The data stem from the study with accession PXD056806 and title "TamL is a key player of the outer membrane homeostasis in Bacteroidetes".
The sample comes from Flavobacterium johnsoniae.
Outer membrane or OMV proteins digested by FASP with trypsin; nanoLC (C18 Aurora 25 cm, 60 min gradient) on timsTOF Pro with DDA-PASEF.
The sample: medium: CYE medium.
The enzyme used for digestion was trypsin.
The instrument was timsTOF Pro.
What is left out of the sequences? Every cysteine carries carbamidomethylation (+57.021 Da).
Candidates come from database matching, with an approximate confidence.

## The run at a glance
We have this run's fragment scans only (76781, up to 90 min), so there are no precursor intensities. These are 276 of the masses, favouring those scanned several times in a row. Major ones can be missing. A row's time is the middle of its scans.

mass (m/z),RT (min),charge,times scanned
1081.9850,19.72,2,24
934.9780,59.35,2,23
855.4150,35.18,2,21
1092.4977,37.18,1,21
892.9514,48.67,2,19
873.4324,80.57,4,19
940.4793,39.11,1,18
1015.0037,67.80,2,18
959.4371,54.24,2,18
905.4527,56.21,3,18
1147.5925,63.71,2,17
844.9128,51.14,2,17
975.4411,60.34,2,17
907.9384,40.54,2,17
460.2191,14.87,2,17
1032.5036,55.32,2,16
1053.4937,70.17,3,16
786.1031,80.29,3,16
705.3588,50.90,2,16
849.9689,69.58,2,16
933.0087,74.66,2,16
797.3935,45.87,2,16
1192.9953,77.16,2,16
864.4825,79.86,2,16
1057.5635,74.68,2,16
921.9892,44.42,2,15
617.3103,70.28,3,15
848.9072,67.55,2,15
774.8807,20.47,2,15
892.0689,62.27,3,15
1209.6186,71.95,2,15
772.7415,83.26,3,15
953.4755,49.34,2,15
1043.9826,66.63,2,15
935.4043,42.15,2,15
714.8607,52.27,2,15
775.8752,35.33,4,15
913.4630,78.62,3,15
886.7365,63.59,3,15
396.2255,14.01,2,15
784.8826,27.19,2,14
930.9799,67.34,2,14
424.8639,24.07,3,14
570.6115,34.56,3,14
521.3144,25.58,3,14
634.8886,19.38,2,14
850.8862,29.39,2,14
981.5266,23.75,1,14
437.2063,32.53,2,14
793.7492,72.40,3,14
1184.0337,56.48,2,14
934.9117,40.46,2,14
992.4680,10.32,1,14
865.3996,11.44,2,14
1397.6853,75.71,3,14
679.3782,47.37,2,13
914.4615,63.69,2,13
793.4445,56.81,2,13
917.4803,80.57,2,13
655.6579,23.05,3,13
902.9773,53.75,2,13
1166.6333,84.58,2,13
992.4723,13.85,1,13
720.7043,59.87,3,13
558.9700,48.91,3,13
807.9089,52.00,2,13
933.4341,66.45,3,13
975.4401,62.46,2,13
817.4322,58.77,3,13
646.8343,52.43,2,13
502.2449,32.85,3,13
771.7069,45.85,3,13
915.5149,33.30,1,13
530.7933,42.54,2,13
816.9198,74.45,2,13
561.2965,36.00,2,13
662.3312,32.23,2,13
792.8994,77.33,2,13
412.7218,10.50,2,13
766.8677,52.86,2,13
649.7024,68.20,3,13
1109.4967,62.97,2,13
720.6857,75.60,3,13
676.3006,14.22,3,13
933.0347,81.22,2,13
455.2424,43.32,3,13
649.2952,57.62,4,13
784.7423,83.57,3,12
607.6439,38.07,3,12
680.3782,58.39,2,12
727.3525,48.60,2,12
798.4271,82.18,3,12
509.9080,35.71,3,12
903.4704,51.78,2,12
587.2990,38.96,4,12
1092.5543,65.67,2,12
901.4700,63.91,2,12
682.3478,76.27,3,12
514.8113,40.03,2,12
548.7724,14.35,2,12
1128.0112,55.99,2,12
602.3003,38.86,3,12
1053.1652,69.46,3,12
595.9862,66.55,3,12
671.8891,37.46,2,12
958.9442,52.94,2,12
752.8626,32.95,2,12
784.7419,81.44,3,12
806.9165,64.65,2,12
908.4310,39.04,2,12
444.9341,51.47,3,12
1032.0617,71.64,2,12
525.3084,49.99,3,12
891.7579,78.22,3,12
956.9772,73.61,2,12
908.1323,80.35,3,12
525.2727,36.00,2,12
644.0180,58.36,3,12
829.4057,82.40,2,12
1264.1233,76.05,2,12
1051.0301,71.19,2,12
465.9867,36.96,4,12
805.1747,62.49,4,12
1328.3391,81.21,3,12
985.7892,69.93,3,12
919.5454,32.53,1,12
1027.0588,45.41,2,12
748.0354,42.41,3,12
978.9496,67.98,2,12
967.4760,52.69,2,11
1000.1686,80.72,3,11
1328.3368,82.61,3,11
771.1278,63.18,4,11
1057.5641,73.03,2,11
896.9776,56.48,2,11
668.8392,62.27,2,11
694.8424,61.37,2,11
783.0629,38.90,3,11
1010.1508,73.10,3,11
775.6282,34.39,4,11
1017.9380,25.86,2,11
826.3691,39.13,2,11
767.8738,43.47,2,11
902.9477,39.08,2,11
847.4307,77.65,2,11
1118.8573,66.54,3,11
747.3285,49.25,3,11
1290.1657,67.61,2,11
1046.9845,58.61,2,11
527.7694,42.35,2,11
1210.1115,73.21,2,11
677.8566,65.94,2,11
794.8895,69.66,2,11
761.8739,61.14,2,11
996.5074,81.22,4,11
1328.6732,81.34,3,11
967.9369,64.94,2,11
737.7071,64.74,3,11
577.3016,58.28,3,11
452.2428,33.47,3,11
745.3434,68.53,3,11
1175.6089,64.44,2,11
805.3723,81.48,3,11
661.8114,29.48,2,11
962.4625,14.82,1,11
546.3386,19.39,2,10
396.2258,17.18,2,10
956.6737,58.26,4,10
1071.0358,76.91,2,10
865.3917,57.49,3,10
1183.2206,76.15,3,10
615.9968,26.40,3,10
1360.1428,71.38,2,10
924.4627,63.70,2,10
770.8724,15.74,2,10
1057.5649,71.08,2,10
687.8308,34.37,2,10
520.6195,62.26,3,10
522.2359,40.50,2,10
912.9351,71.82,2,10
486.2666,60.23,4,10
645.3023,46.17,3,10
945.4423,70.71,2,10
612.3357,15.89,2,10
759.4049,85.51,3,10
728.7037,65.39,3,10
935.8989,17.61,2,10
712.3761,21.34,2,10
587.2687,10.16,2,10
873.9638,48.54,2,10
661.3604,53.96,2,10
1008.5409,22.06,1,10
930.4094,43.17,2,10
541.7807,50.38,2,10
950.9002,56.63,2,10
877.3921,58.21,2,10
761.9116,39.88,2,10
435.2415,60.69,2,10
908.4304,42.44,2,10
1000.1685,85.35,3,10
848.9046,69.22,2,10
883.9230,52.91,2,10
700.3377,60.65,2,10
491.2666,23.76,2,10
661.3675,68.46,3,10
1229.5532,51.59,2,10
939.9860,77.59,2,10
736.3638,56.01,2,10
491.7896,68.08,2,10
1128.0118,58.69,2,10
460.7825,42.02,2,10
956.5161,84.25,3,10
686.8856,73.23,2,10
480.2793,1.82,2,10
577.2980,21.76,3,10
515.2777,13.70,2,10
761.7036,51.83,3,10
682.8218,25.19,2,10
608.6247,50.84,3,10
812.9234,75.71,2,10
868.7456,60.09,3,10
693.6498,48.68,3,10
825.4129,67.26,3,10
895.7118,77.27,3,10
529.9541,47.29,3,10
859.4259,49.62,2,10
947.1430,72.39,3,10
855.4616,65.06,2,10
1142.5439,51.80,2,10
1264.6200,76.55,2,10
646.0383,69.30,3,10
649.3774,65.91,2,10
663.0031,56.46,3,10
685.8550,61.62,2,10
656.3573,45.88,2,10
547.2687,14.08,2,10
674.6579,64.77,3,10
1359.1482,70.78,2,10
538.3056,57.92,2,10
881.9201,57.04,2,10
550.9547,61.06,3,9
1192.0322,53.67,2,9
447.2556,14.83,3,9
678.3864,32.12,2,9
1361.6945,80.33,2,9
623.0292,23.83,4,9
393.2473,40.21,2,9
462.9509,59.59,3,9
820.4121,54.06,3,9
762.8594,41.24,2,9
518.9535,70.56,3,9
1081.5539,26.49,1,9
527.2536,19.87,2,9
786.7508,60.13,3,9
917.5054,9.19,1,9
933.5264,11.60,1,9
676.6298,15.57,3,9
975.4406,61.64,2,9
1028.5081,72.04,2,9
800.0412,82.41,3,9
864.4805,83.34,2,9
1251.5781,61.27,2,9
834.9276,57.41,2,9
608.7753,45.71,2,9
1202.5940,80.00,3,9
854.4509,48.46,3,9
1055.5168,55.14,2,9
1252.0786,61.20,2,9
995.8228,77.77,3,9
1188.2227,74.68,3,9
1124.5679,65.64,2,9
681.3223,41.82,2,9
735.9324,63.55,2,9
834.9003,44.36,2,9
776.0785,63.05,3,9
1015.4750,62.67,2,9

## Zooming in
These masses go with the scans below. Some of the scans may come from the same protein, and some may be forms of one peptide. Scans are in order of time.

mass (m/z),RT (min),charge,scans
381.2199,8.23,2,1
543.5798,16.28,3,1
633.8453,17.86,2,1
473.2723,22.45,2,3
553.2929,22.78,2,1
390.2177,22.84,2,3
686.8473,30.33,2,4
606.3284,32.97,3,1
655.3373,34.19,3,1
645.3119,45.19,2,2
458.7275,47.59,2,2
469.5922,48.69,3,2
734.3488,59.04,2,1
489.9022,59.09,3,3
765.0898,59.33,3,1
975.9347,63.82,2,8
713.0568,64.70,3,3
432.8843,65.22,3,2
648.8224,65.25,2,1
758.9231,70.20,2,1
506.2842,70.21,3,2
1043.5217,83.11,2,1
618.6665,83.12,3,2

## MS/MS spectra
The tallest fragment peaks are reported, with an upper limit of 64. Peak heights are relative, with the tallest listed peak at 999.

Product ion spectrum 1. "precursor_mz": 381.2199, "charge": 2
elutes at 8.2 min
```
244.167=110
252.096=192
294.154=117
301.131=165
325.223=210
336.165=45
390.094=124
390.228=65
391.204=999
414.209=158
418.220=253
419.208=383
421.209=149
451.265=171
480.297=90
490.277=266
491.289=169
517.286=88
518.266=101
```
First choice: (pyro)-QIGHVPK (confidence 99%)
Peak labels: y2 244.167, y4 480.297, b4 419.208, b5 518.266, y3-18 325.223, a5 490.277

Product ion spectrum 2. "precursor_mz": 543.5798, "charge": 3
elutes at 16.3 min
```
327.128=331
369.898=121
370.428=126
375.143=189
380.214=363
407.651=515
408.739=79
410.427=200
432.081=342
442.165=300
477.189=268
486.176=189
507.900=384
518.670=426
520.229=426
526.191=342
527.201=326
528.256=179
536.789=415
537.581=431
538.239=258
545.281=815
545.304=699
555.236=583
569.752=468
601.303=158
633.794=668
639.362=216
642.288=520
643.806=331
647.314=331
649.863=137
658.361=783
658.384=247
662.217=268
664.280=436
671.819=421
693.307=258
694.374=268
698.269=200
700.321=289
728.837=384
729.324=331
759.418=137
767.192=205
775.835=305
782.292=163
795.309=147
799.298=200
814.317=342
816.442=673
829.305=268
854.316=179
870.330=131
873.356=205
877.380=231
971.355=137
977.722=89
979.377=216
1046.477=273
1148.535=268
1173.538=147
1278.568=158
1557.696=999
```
First choice: ATGDHTDDGTINFHK (confidence 99%)
Peak labels: y4 545.281, y5 658.361, y6 759.418, y6(2+) 380.214, y7 816.442, y9 1046.477, y12(2+) 700.321, y13(2+) 728.837, y14 1557.696, b7 698.269, b9 870.330, b10 971.355, y4-17 528.256, y11-18(2+) 633.794, b4-18 327.128, b10-18(2+) 477.189, b13-18(2+) 664.280, parent-18(3+) 537.581

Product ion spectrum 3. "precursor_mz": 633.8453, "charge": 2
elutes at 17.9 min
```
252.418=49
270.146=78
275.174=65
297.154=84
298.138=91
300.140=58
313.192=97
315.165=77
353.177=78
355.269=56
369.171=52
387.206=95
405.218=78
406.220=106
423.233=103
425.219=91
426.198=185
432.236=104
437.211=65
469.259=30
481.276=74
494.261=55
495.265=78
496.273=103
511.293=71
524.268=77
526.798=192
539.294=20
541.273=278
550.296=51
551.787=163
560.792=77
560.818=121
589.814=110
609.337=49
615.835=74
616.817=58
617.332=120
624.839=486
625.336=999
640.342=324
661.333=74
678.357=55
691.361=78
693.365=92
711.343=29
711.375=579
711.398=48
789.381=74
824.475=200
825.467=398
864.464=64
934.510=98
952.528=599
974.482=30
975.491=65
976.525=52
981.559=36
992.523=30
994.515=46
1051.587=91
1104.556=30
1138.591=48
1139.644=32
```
First choice: QSVQLAVHEQK (confidence 99%)
Peak labels: y2 275.174, y4 541.273, y5 640.342, y6 711.375, y7 824.475, y8 952.528, y9 1051.587, b3 315.165, b8(2+) 432.236, b9 992.523, b10(2+) 560.792, y6-18 693.365, y8-18 934.510, y10-18(2+) 560.818, b3-18 297.154, b3-17 298.138, b4-18 425.219, b4-17 426.198, b6-18 609.337, b8-18(2+) 423.233, b9-17 975.491, b10-18(2+) 551.787, parent-18(2+) 624.839, parent-17(2+) 625.336

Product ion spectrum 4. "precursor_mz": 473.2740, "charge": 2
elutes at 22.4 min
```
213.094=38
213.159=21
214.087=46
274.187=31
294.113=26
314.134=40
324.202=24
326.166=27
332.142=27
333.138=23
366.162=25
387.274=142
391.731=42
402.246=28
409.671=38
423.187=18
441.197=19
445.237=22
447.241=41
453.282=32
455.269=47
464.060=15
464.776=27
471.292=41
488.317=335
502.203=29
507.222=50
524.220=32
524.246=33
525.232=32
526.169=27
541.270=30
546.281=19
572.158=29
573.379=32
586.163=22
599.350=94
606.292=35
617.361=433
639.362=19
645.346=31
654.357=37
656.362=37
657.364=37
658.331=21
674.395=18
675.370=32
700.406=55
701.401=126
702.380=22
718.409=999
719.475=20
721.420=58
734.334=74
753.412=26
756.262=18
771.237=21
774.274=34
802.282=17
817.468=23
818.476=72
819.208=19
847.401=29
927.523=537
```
First choice: QVTETIVR (confidence 99%)
Peak labels: y2 274.187, y3 387.274, y4 488.317, y5 617.361, y6 718.409, y7 817.468, y4-17 471.292, y5-18 599.350, y6-18 700.406, b4-17 441.197, b7-18 753.412, int. IV 213.159, int. TET-18 314.134, int. TET 332.142

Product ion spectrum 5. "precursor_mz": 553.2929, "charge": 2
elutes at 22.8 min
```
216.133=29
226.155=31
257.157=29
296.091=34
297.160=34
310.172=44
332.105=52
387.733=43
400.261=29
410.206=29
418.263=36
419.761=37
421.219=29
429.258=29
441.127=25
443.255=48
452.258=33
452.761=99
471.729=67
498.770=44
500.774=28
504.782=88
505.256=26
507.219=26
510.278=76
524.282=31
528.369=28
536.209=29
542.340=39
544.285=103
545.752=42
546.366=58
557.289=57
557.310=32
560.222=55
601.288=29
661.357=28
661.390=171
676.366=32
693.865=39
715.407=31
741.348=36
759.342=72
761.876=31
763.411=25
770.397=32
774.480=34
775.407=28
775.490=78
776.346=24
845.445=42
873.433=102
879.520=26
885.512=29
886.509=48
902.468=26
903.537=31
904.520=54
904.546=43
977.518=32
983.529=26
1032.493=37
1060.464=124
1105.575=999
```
First choice: SDELDKALSK (confidence 99%)
Peak labels: y4 418.263, y5 546.366, y6 661.390, y7 774.480, y7(2+) 387.733, y8(2+) 452.258, b3 332.105, b5 560.222, b7 759.342, y2-18 216.133, y4-18 400.261, y8-18 885.512, y8-18(2+) 443.255, y9-18(2+) 500.774, b7-18 741.348, b9-17(2+) 471.729, parent-18(2+) 544.285

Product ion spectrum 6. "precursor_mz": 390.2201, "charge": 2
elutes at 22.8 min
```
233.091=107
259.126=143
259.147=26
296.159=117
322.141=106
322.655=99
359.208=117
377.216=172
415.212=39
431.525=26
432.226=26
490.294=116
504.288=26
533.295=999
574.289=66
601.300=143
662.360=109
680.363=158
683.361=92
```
First choice: VFSGIEK (confidence 95%)
Peak labels: y5 533.295, y6 680.363, b5 504.288, y2-17 259.126, y6-18 662.360

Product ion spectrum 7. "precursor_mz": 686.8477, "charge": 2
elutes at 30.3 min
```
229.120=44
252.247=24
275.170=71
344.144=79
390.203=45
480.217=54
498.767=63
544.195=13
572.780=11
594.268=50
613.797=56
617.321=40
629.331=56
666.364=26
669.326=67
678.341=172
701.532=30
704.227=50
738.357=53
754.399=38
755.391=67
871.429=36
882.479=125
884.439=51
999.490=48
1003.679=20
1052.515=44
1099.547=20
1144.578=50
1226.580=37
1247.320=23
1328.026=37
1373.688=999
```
First choice: DLDFKHNLDQK (confidence 99%)
Peak labels: y2 275.170, y3 390.203, y5 617.321, y6 754.399, y7 882.479, y9 1144.578, y9(2+) 572.780, y10(2+) 629.331, b2 229.120, b3 344.144, b10 1226.580, b10(2+) 613.797, b6-18 738.357, parent-17(2+) 678.341, int. HNLD 480.217

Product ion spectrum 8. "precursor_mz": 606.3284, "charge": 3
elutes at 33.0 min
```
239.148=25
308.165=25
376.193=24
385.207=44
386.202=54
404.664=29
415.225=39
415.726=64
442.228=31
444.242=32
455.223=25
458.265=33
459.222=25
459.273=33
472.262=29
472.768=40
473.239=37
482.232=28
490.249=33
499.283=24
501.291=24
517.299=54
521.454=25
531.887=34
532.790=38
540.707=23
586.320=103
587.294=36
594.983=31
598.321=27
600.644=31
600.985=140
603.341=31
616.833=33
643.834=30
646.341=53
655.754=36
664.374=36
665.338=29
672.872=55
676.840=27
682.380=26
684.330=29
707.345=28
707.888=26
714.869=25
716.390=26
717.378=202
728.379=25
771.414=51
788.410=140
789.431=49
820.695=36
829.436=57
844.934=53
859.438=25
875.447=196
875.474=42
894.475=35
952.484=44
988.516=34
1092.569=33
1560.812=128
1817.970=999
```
First choice: KQSEIKDLSAAELQEK (confidence 99%)
Peak labels: y4 517.299, y5 646.341, y6 717.378, y7 788.410, y8 875.447, y12(2+) 672.872, y14 1560.812, y15(2+) 844.934, b4 473.239, b5 586.320, b7 829.436, b7(2+) 415.225, b14(2+) 771.414, y3-18 386.202, y4-18 499.283, b2-18 239.148, b4-18 455.223, int. AAEL 385.207, int. AELQ 442.228, int. KDLS 444.242

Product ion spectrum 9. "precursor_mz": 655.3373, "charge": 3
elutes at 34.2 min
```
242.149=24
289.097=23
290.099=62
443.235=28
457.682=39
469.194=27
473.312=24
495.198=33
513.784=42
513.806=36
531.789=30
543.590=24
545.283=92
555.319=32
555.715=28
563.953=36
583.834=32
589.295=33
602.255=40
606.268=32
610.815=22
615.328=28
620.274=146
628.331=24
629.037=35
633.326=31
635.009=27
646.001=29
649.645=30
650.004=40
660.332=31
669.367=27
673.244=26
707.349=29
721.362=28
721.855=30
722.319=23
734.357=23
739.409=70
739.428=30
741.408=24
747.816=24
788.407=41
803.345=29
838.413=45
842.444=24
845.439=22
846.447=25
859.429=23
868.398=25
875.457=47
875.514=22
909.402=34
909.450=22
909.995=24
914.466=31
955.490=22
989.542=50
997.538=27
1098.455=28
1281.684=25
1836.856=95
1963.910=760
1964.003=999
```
Relative to scan 8, the neutral mass is about 147.03 Da heavier. Recurring here: scan 8's y7 and y8. Shifted by that mass: scan 8's b4 to 620.274 (b5 here).
First choice: M(ox)KQSEIKDLSAAELQEK (confidence 90%)
Peak labels: y7 788.407, y8 875.457, b5 620.274, b9(2+) 545.283, b16(2+) 909.450, y5-18 628.331, b5-18 602.255, parent 1964.003

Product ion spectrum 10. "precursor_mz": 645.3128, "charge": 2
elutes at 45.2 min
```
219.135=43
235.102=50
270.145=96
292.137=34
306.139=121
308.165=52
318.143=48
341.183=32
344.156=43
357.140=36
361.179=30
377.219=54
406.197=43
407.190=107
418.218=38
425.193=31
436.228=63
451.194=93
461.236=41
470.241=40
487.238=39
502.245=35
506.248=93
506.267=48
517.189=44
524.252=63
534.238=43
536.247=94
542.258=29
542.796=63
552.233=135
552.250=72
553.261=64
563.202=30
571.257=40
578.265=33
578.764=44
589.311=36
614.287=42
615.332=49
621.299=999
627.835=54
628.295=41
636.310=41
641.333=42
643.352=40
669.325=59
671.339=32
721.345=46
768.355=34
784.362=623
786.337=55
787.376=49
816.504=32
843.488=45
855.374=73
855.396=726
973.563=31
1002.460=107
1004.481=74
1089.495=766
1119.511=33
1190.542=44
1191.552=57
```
First choice: VTSFAYPYGER (confidence 99%)
Peak labels: y3 361.179, y4 524.252, y5 621.299, y6 784.362, y7 855.396, y8 1002.460, y9 1089.495, y10 1190.542, b5 506.267, b6 669.325, y3-17 344.156, y9-18(2+) 536.247, b3-18 270.145, parent-18(2+) 636.310, int. PYG 318.143, int. TSFA 407.190, y10+i 1191.552

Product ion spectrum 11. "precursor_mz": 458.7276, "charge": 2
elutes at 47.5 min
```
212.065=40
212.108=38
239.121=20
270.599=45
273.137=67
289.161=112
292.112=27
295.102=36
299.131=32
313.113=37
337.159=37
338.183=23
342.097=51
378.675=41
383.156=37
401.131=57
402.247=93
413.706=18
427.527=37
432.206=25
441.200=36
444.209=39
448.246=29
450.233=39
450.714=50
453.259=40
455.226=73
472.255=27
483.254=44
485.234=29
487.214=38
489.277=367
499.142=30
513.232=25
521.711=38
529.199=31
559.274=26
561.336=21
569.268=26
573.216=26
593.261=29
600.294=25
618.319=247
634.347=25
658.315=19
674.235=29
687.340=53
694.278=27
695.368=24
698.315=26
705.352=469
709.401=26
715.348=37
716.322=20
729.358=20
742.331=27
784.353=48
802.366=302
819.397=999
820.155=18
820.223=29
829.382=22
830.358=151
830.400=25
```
First choice: PNSESINR (confidence 99%)
Peak labels: y2 289.161, y3 402.247, y4 489.277, y5 618.319, y6 705.352, y7 819.397, b3 299.131, b7 742.331, y4-17 472.255, y6-18 687.340, y7-17 802.366, int. ESIN 444.209

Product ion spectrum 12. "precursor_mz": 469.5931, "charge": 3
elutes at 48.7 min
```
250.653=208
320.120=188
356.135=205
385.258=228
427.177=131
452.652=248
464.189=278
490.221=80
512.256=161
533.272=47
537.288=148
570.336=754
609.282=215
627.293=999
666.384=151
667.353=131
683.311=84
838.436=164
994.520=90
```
First choice: M(ox)AHAISPIANPLR (confidence 90%)
Peak labels: y3 385.258, y5 570.336, b3 356.135, b4 427.177, b6 627.293, b6-18 609.282

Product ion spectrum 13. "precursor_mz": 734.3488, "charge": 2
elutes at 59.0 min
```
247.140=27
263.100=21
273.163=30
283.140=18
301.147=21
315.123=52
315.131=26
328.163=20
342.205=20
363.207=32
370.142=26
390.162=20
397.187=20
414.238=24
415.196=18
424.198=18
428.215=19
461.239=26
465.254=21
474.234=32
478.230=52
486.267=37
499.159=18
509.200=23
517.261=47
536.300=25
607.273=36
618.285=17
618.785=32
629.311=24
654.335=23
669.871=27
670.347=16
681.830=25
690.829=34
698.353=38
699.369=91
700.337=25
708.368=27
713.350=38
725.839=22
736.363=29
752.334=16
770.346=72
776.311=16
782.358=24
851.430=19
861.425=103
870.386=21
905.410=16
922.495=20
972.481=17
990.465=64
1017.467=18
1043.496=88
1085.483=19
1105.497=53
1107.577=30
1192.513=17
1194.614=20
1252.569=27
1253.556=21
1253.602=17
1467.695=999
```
First choice: SKFDEYYNVFR (confidence 99%)
Peak labels: y5 698.353, y6 861.425, y7 990.465, y8 1105.497, y9 1252.569, y10(2+) 690.829, b3 363.207, b4 478.230, b5 607.273, b6 770.346, y10-18(2+) 681.830, b6-18 752.334, parent-17(2+) 725.839, parent 1467.695

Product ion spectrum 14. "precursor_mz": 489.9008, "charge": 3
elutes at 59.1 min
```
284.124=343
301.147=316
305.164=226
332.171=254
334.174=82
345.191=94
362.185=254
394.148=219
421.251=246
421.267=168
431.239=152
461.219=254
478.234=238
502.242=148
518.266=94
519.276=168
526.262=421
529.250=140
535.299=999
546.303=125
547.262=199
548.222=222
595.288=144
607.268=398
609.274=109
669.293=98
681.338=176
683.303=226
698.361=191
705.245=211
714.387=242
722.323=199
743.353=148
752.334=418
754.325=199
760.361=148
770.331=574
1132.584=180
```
The same neutral mass as scan 13, at another charge and at about the same time. Recurring here: scan 13's b4, b5, b6 and y5.
First choice: SKFDEYYNVFR (confidence 99%)
Peak labels: y3 421.251, y4 535.299, y5 698.361, b4 478.234, b5 607.268, b6 770.331, y2-17 305.164, y4-17 518.266, y5-17 681.338, b3-18 345.191, b6-18 752.334

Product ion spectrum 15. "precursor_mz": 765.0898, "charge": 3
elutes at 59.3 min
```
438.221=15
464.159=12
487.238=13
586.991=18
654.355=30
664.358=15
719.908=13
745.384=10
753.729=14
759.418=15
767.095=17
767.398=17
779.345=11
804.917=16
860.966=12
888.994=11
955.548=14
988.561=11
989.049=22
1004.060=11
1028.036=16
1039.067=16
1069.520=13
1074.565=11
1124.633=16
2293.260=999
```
First choice: RLSPSLTTVSQHGIEIGEVAAK (confidence 60%)
Peak labels: b9 955.548, b12(2+) 654.355, b17(2+) 888.994, parent-17(3+) 759.418, parent 2293.260

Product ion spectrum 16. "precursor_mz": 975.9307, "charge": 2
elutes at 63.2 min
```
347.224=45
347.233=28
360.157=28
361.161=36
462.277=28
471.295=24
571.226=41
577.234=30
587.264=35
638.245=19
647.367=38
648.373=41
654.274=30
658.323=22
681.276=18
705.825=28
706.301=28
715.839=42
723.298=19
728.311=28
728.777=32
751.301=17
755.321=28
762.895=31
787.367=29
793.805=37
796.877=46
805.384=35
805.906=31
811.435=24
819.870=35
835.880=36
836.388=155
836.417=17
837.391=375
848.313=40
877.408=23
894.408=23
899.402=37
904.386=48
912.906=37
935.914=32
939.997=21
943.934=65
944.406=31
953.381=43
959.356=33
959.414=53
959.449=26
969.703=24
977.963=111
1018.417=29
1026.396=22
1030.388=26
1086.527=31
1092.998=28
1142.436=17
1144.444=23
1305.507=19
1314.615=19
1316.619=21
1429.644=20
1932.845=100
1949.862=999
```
First choice: no peptide assigned

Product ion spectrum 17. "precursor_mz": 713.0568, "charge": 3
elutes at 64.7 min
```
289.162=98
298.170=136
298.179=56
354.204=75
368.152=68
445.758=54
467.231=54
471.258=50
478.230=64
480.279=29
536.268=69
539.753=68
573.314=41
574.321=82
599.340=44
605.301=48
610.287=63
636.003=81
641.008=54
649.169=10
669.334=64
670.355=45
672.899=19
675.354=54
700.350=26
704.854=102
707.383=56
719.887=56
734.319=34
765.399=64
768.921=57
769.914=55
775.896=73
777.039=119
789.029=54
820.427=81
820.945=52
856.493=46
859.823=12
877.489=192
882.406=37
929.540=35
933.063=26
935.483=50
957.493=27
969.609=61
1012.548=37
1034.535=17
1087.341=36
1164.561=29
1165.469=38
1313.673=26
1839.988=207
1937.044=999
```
First choice: LSPSLTTVSQHGIEIGEVAAK (confidence 90%)
Peak labels: y6 574.321, y9 929.540, y15(2+) 769.914, y16(2+) 820.427, y18 1839.988, y19 1937.044, y20(2+) 1012.548, b3 298.179, b6 599.340, b5-18 480.279, parent-17(3+) 707.383

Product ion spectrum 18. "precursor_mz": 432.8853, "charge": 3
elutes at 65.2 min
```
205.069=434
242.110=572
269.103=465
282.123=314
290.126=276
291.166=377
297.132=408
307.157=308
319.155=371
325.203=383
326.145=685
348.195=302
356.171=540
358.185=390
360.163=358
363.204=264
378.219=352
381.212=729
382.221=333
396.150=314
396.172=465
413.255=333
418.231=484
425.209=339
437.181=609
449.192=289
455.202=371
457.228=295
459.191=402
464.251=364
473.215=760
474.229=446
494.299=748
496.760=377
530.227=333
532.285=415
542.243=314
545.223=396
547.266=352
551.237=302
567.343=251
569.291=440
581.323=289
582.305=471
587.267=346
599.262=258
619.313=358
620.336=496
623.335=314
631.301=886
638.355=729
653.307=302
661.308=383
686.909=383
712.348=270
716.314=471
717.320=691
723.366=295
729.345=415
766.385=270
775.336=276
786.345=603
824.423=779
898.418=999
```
First choice: STHFWGSLFSK (confidence 99%)
Peak labels: y3 381.212, y4 494.299, y5 581.323, y5(2+) 291.166, y6 638.355, y7 824.423, b3 326.145, b4 473.215, b6 716.314, y3-18 363.204, y6-18 620.336, b4-18 455.202, b8-18 898.418

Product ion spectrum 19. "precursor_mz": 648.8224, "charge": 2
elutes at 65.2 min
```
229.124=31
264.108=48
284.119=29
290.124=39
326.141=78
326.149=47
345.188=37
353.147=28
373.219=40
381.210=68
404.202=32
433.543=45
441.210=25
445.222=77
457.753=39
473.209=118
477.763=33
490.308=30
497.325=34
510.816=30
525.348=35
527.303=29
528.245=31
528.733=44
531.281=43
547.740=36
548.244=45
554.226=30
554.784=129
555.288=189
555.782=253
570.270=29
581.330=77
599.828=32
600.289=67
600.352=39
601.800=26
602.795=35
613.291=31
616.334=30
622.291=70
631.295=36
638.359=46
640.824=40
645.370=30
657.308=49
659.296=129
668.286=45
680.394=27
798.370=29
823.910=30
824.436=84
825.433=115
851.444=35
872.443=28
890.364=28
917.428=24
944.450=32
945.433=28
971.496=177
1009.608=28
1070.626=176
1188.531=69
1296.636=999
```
The same neutral mass as scan 18, in a different charge state and at about the same time. Shared peaks include that scan's b3, b4, y3, y5, y6 and y7.
First choice: STHFWGSLFSK (confidence 99%)
Peak labels: y3 381.210, y5 581.330, y6 638.359, y7 824.436, y8 971.496, y9(2+) 554.784, b3 326.149, b4 473.209, b5 659.296, y7-17(2+) 404.202, a4 445.222, parent 1296.636

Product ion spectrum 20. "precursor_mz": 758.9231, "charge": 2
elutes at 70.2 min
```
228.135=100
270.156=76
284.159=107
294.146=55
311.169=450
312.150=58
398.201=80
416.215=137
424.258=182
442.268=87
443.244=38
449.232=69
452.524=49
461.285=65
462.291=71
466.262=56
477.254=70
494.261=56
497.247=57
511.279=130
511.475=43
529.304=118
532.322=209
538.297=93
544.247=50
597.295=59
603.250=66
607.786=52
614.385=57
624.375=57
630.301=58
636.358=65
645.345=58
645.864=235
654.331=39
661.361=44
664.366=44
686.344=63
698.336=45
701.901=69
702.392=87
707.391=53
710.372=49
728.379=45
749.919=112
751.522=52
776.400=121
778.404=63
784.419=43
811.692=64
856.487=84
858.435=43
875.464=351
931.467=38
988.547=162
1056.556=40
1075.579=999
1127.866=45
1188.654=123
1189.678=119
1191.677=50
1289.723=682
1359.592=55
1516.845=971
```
First choice: NITLSIVDEAWKK (confidence 99%)
Peak labels: y3 461.285, y4 532.322, y5 661.361, y6 776.400, y7 875.464, y8 988.547, y9 1075.579, y9(2+) 538.297, y10 1188.654, y11 1289.723, y12(2+) 701.901, b2 228.135, b4 442.268, b5 529.304, b8 856.487, b10 1056.556, y7-17 858.435, y11-18(2+) 636.358, b3-18 311.169, b3-17 312.150, b4-18 424.258, b5-18 511.279, b6-18 624.375, parent-18(2+) 749.919, parent 1516.845

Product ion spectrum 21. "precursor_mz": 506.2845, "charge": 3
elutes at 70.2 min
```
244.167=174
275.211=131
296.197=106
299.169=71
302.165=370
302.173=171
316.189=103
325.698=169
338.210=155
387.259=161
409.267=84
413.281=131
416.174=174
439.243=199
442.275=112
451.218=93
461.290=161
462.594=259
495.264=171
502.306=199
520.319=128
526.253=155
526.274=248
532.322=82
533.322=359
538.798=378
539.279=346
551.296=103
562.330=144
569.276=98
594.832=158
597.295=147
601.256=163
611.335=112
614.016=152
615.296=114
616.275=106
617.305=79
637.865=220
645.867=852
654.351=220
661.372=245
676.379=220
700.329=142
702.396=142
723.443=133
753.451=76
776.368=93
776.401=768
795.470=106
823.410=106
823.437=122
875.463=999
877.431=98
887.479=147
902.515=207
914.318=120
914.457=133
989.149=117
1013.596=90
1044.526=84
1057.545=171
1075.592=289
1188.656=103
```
The same neutral mass as scan 20, in a different charge state and at about the same time. The peaks in common include that scan's b4, y3, y4, y5, y6, y7, y9 and y10.
First choice: NITLSIVDEAWKK (confidence 99%)
Peak labels: y2 275.211, y3 461.290, y4 532.322, y5 661.372, y6 776.401, y7 875.463, y9 1075.592, y10 1188.656, y10(2+) 594.832, b4 442.275, b7-18 723.443, int. TLS 302.173, int. LSIV 413.281

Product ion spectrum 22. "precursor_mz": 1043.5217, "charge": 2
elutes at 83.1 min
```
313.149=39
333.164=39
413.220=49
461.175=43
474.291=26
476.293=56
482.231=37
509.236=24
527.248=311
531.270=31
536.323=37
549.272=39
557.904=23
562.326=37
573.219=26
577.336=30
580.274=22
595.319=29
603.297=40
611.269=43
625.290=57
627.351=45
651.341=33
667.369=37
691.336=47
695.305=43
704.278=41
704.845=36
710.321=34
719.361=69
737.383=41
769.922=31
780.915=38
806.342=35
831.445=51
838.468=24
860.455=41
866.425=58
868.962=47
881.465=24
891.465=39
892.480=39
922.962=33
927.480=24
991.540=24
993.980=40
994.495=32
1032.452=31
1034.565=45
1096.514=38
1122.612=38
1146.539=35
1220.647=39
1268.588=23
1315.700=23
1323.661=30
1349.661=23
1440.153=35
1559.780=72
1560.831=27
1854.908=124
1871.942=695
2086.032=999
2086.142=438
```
First choice: VDPNTPIEETVQAMSDLVK (confidence 99%)
Peak labels: y4 474.291, y8 891.465, y12 1349.661, y14 1559.780, y17 1871.942, y18(2+) 993.980, b5 527.248, b7 737.383, b8 866.425, b10 1096.514, y17-17 1854.908, y17-18(2+) 927.480, b5-18 509.236, b7-18 719.361, parent 2086.032, int. PNT 313.149

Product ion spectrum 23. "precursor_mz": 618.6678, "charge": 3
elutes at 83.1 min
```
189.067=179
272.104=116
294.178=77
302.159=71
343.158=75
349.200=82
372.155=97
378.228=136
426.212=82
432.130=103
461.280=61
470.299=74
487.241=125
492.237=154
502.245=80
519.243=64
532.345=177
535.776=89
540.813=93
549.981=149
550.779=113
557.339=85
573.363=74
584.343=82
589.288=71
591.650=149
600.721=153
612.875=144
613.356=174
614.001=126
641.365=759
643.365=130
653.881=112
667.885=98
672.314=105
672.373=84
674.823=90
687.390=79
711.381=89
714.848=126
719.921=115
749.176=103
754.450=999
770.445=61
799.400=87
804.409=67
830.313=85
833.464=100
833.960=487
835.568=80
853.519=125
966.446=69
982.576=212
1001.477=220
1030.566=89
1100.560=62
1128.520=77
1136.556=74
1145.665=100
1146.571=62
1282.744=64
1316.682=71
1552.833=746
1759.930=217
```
First choice: GMLDNVNKEVISFLFK (confidence 90%)
Peak labels: y2 294.178, y5 641.365, y6 754.450, y7 853.519, y8 982.576, y13 1552.833, y14(2+) 833.464, b2 189.067, b9 1001.477, b10 1100.560, b10(2+) 550.779, y11-17(2+) 653.881, b9-18(2+) 492.237, int. KEVI 470.299

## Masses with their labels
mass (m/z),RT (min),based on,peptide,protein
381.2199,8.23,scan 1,(pyro)-QIGHVPK,Chromosome segregation protein (A0A1M5PDV7)
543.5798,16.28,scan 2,ATGDHTDDGTINFHK,PhnA protein-like protein (A5FBG1)
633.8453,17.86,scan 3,QSVQLAVHEQK,secA
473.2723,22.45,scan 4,QVTETIVR,secA
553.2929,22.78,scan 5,SDELDKALSK,Candidate esterase Carbohydrate esterase family 4 (A5FCZ8)
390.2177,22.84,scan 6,VFSGIEK,"Transcriptional regulator, LacI family (A5FJH4)"
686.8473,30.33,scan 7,DLDFKHNLDQK,Chromosome segregation protein (A0A1M5PDV7)
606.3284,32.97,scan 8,KQSEIKDLSAAELQEK,rpmC
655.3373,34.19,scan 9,M(ox)KQSEIKDLSAAELQEK,rpmC
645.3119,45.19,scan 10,VTSFAYPYGER,Candidate esterase Carbohydrate esterase family 4 (A5FCZ8)
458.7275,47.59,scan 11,PNSESINR,secA
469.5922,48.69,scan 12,M(ox)AHAISPIANPLR,rpmC
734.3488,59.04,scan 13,SKFDEYYNVFR,Chromosome segregation protein (A0A1M5PDV7)
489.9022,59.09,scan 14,SKFDEYYNVFR,Chromosome segregation protein (A0A1M5PDV7)
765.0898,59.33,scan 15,RLSPSLTTVSQHGIEIGEVAAK (uncertain),"Transcriptional regulator, LacI family (A5FJH4), if the peptide is right"
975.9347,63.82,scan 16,unlabelled,-
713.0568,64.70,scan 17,LSPSLTTVSQHGIEIGEVAAK,"Transcriptional regulator, LacI family (A5FJH4)"
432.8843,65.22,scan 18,STHFWGSLFSK,H+/Cl-antiporter ClcA (A0A1M5NT96)
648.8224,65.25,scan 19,STHFWGSLFSK,H+/Cl-antiporter ClcA (A0A1M5NT96)
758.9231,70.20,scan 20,NITLSIVDEAWKK,secA
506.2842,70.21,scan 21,NITLSIVDEAWKK,secA
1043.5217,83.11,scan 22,VDPNTPIEETVQAMSDLVK,Predicted oxidoreductase (A0A1M5NMP8)
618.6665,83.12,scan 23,GMLDNVNKEVISFLFK,secA

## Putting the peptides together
- Scans 1, 7, 13 and 14: 3 peptides of Chromosome segregation protein (SAMN05444388_105335, A0A1M5PDV7). These scans cover residues 156-166, 255-265 and 457-463 of its 659 residues.
- Scans 3, 4, 11, 20, 21 and 23: 5 peptides of Protein translocase subunit SecA (secA, A5F9W6). These scans cover residues 954-966, 976-986, 1002-1017, 1049-1056 and 1065-1072 of its 1114 residues.
- Scans 5 and 10: 2 peptides of Candidate esterase Carbohydrate esterase family 4 (Fjoh_3917, A5FCZ8). These scans cover residues 131-151 of its 259 residues.
- Scans 6 and 17: 2 peptides of Transcriptional regulator, LacI family (Fjoh_1615, A5FJH4). These scans cover residues 80-86 and 287-307 of its 341 residues. Scan 15 may belong here too.
- Scans 8, 9 and 12: 3 peptides of Large ribosomal subunit protein uL29 (rpmC, A5FMZ2). These scans cover residues 1-17 and 30-42 of its 63 residues.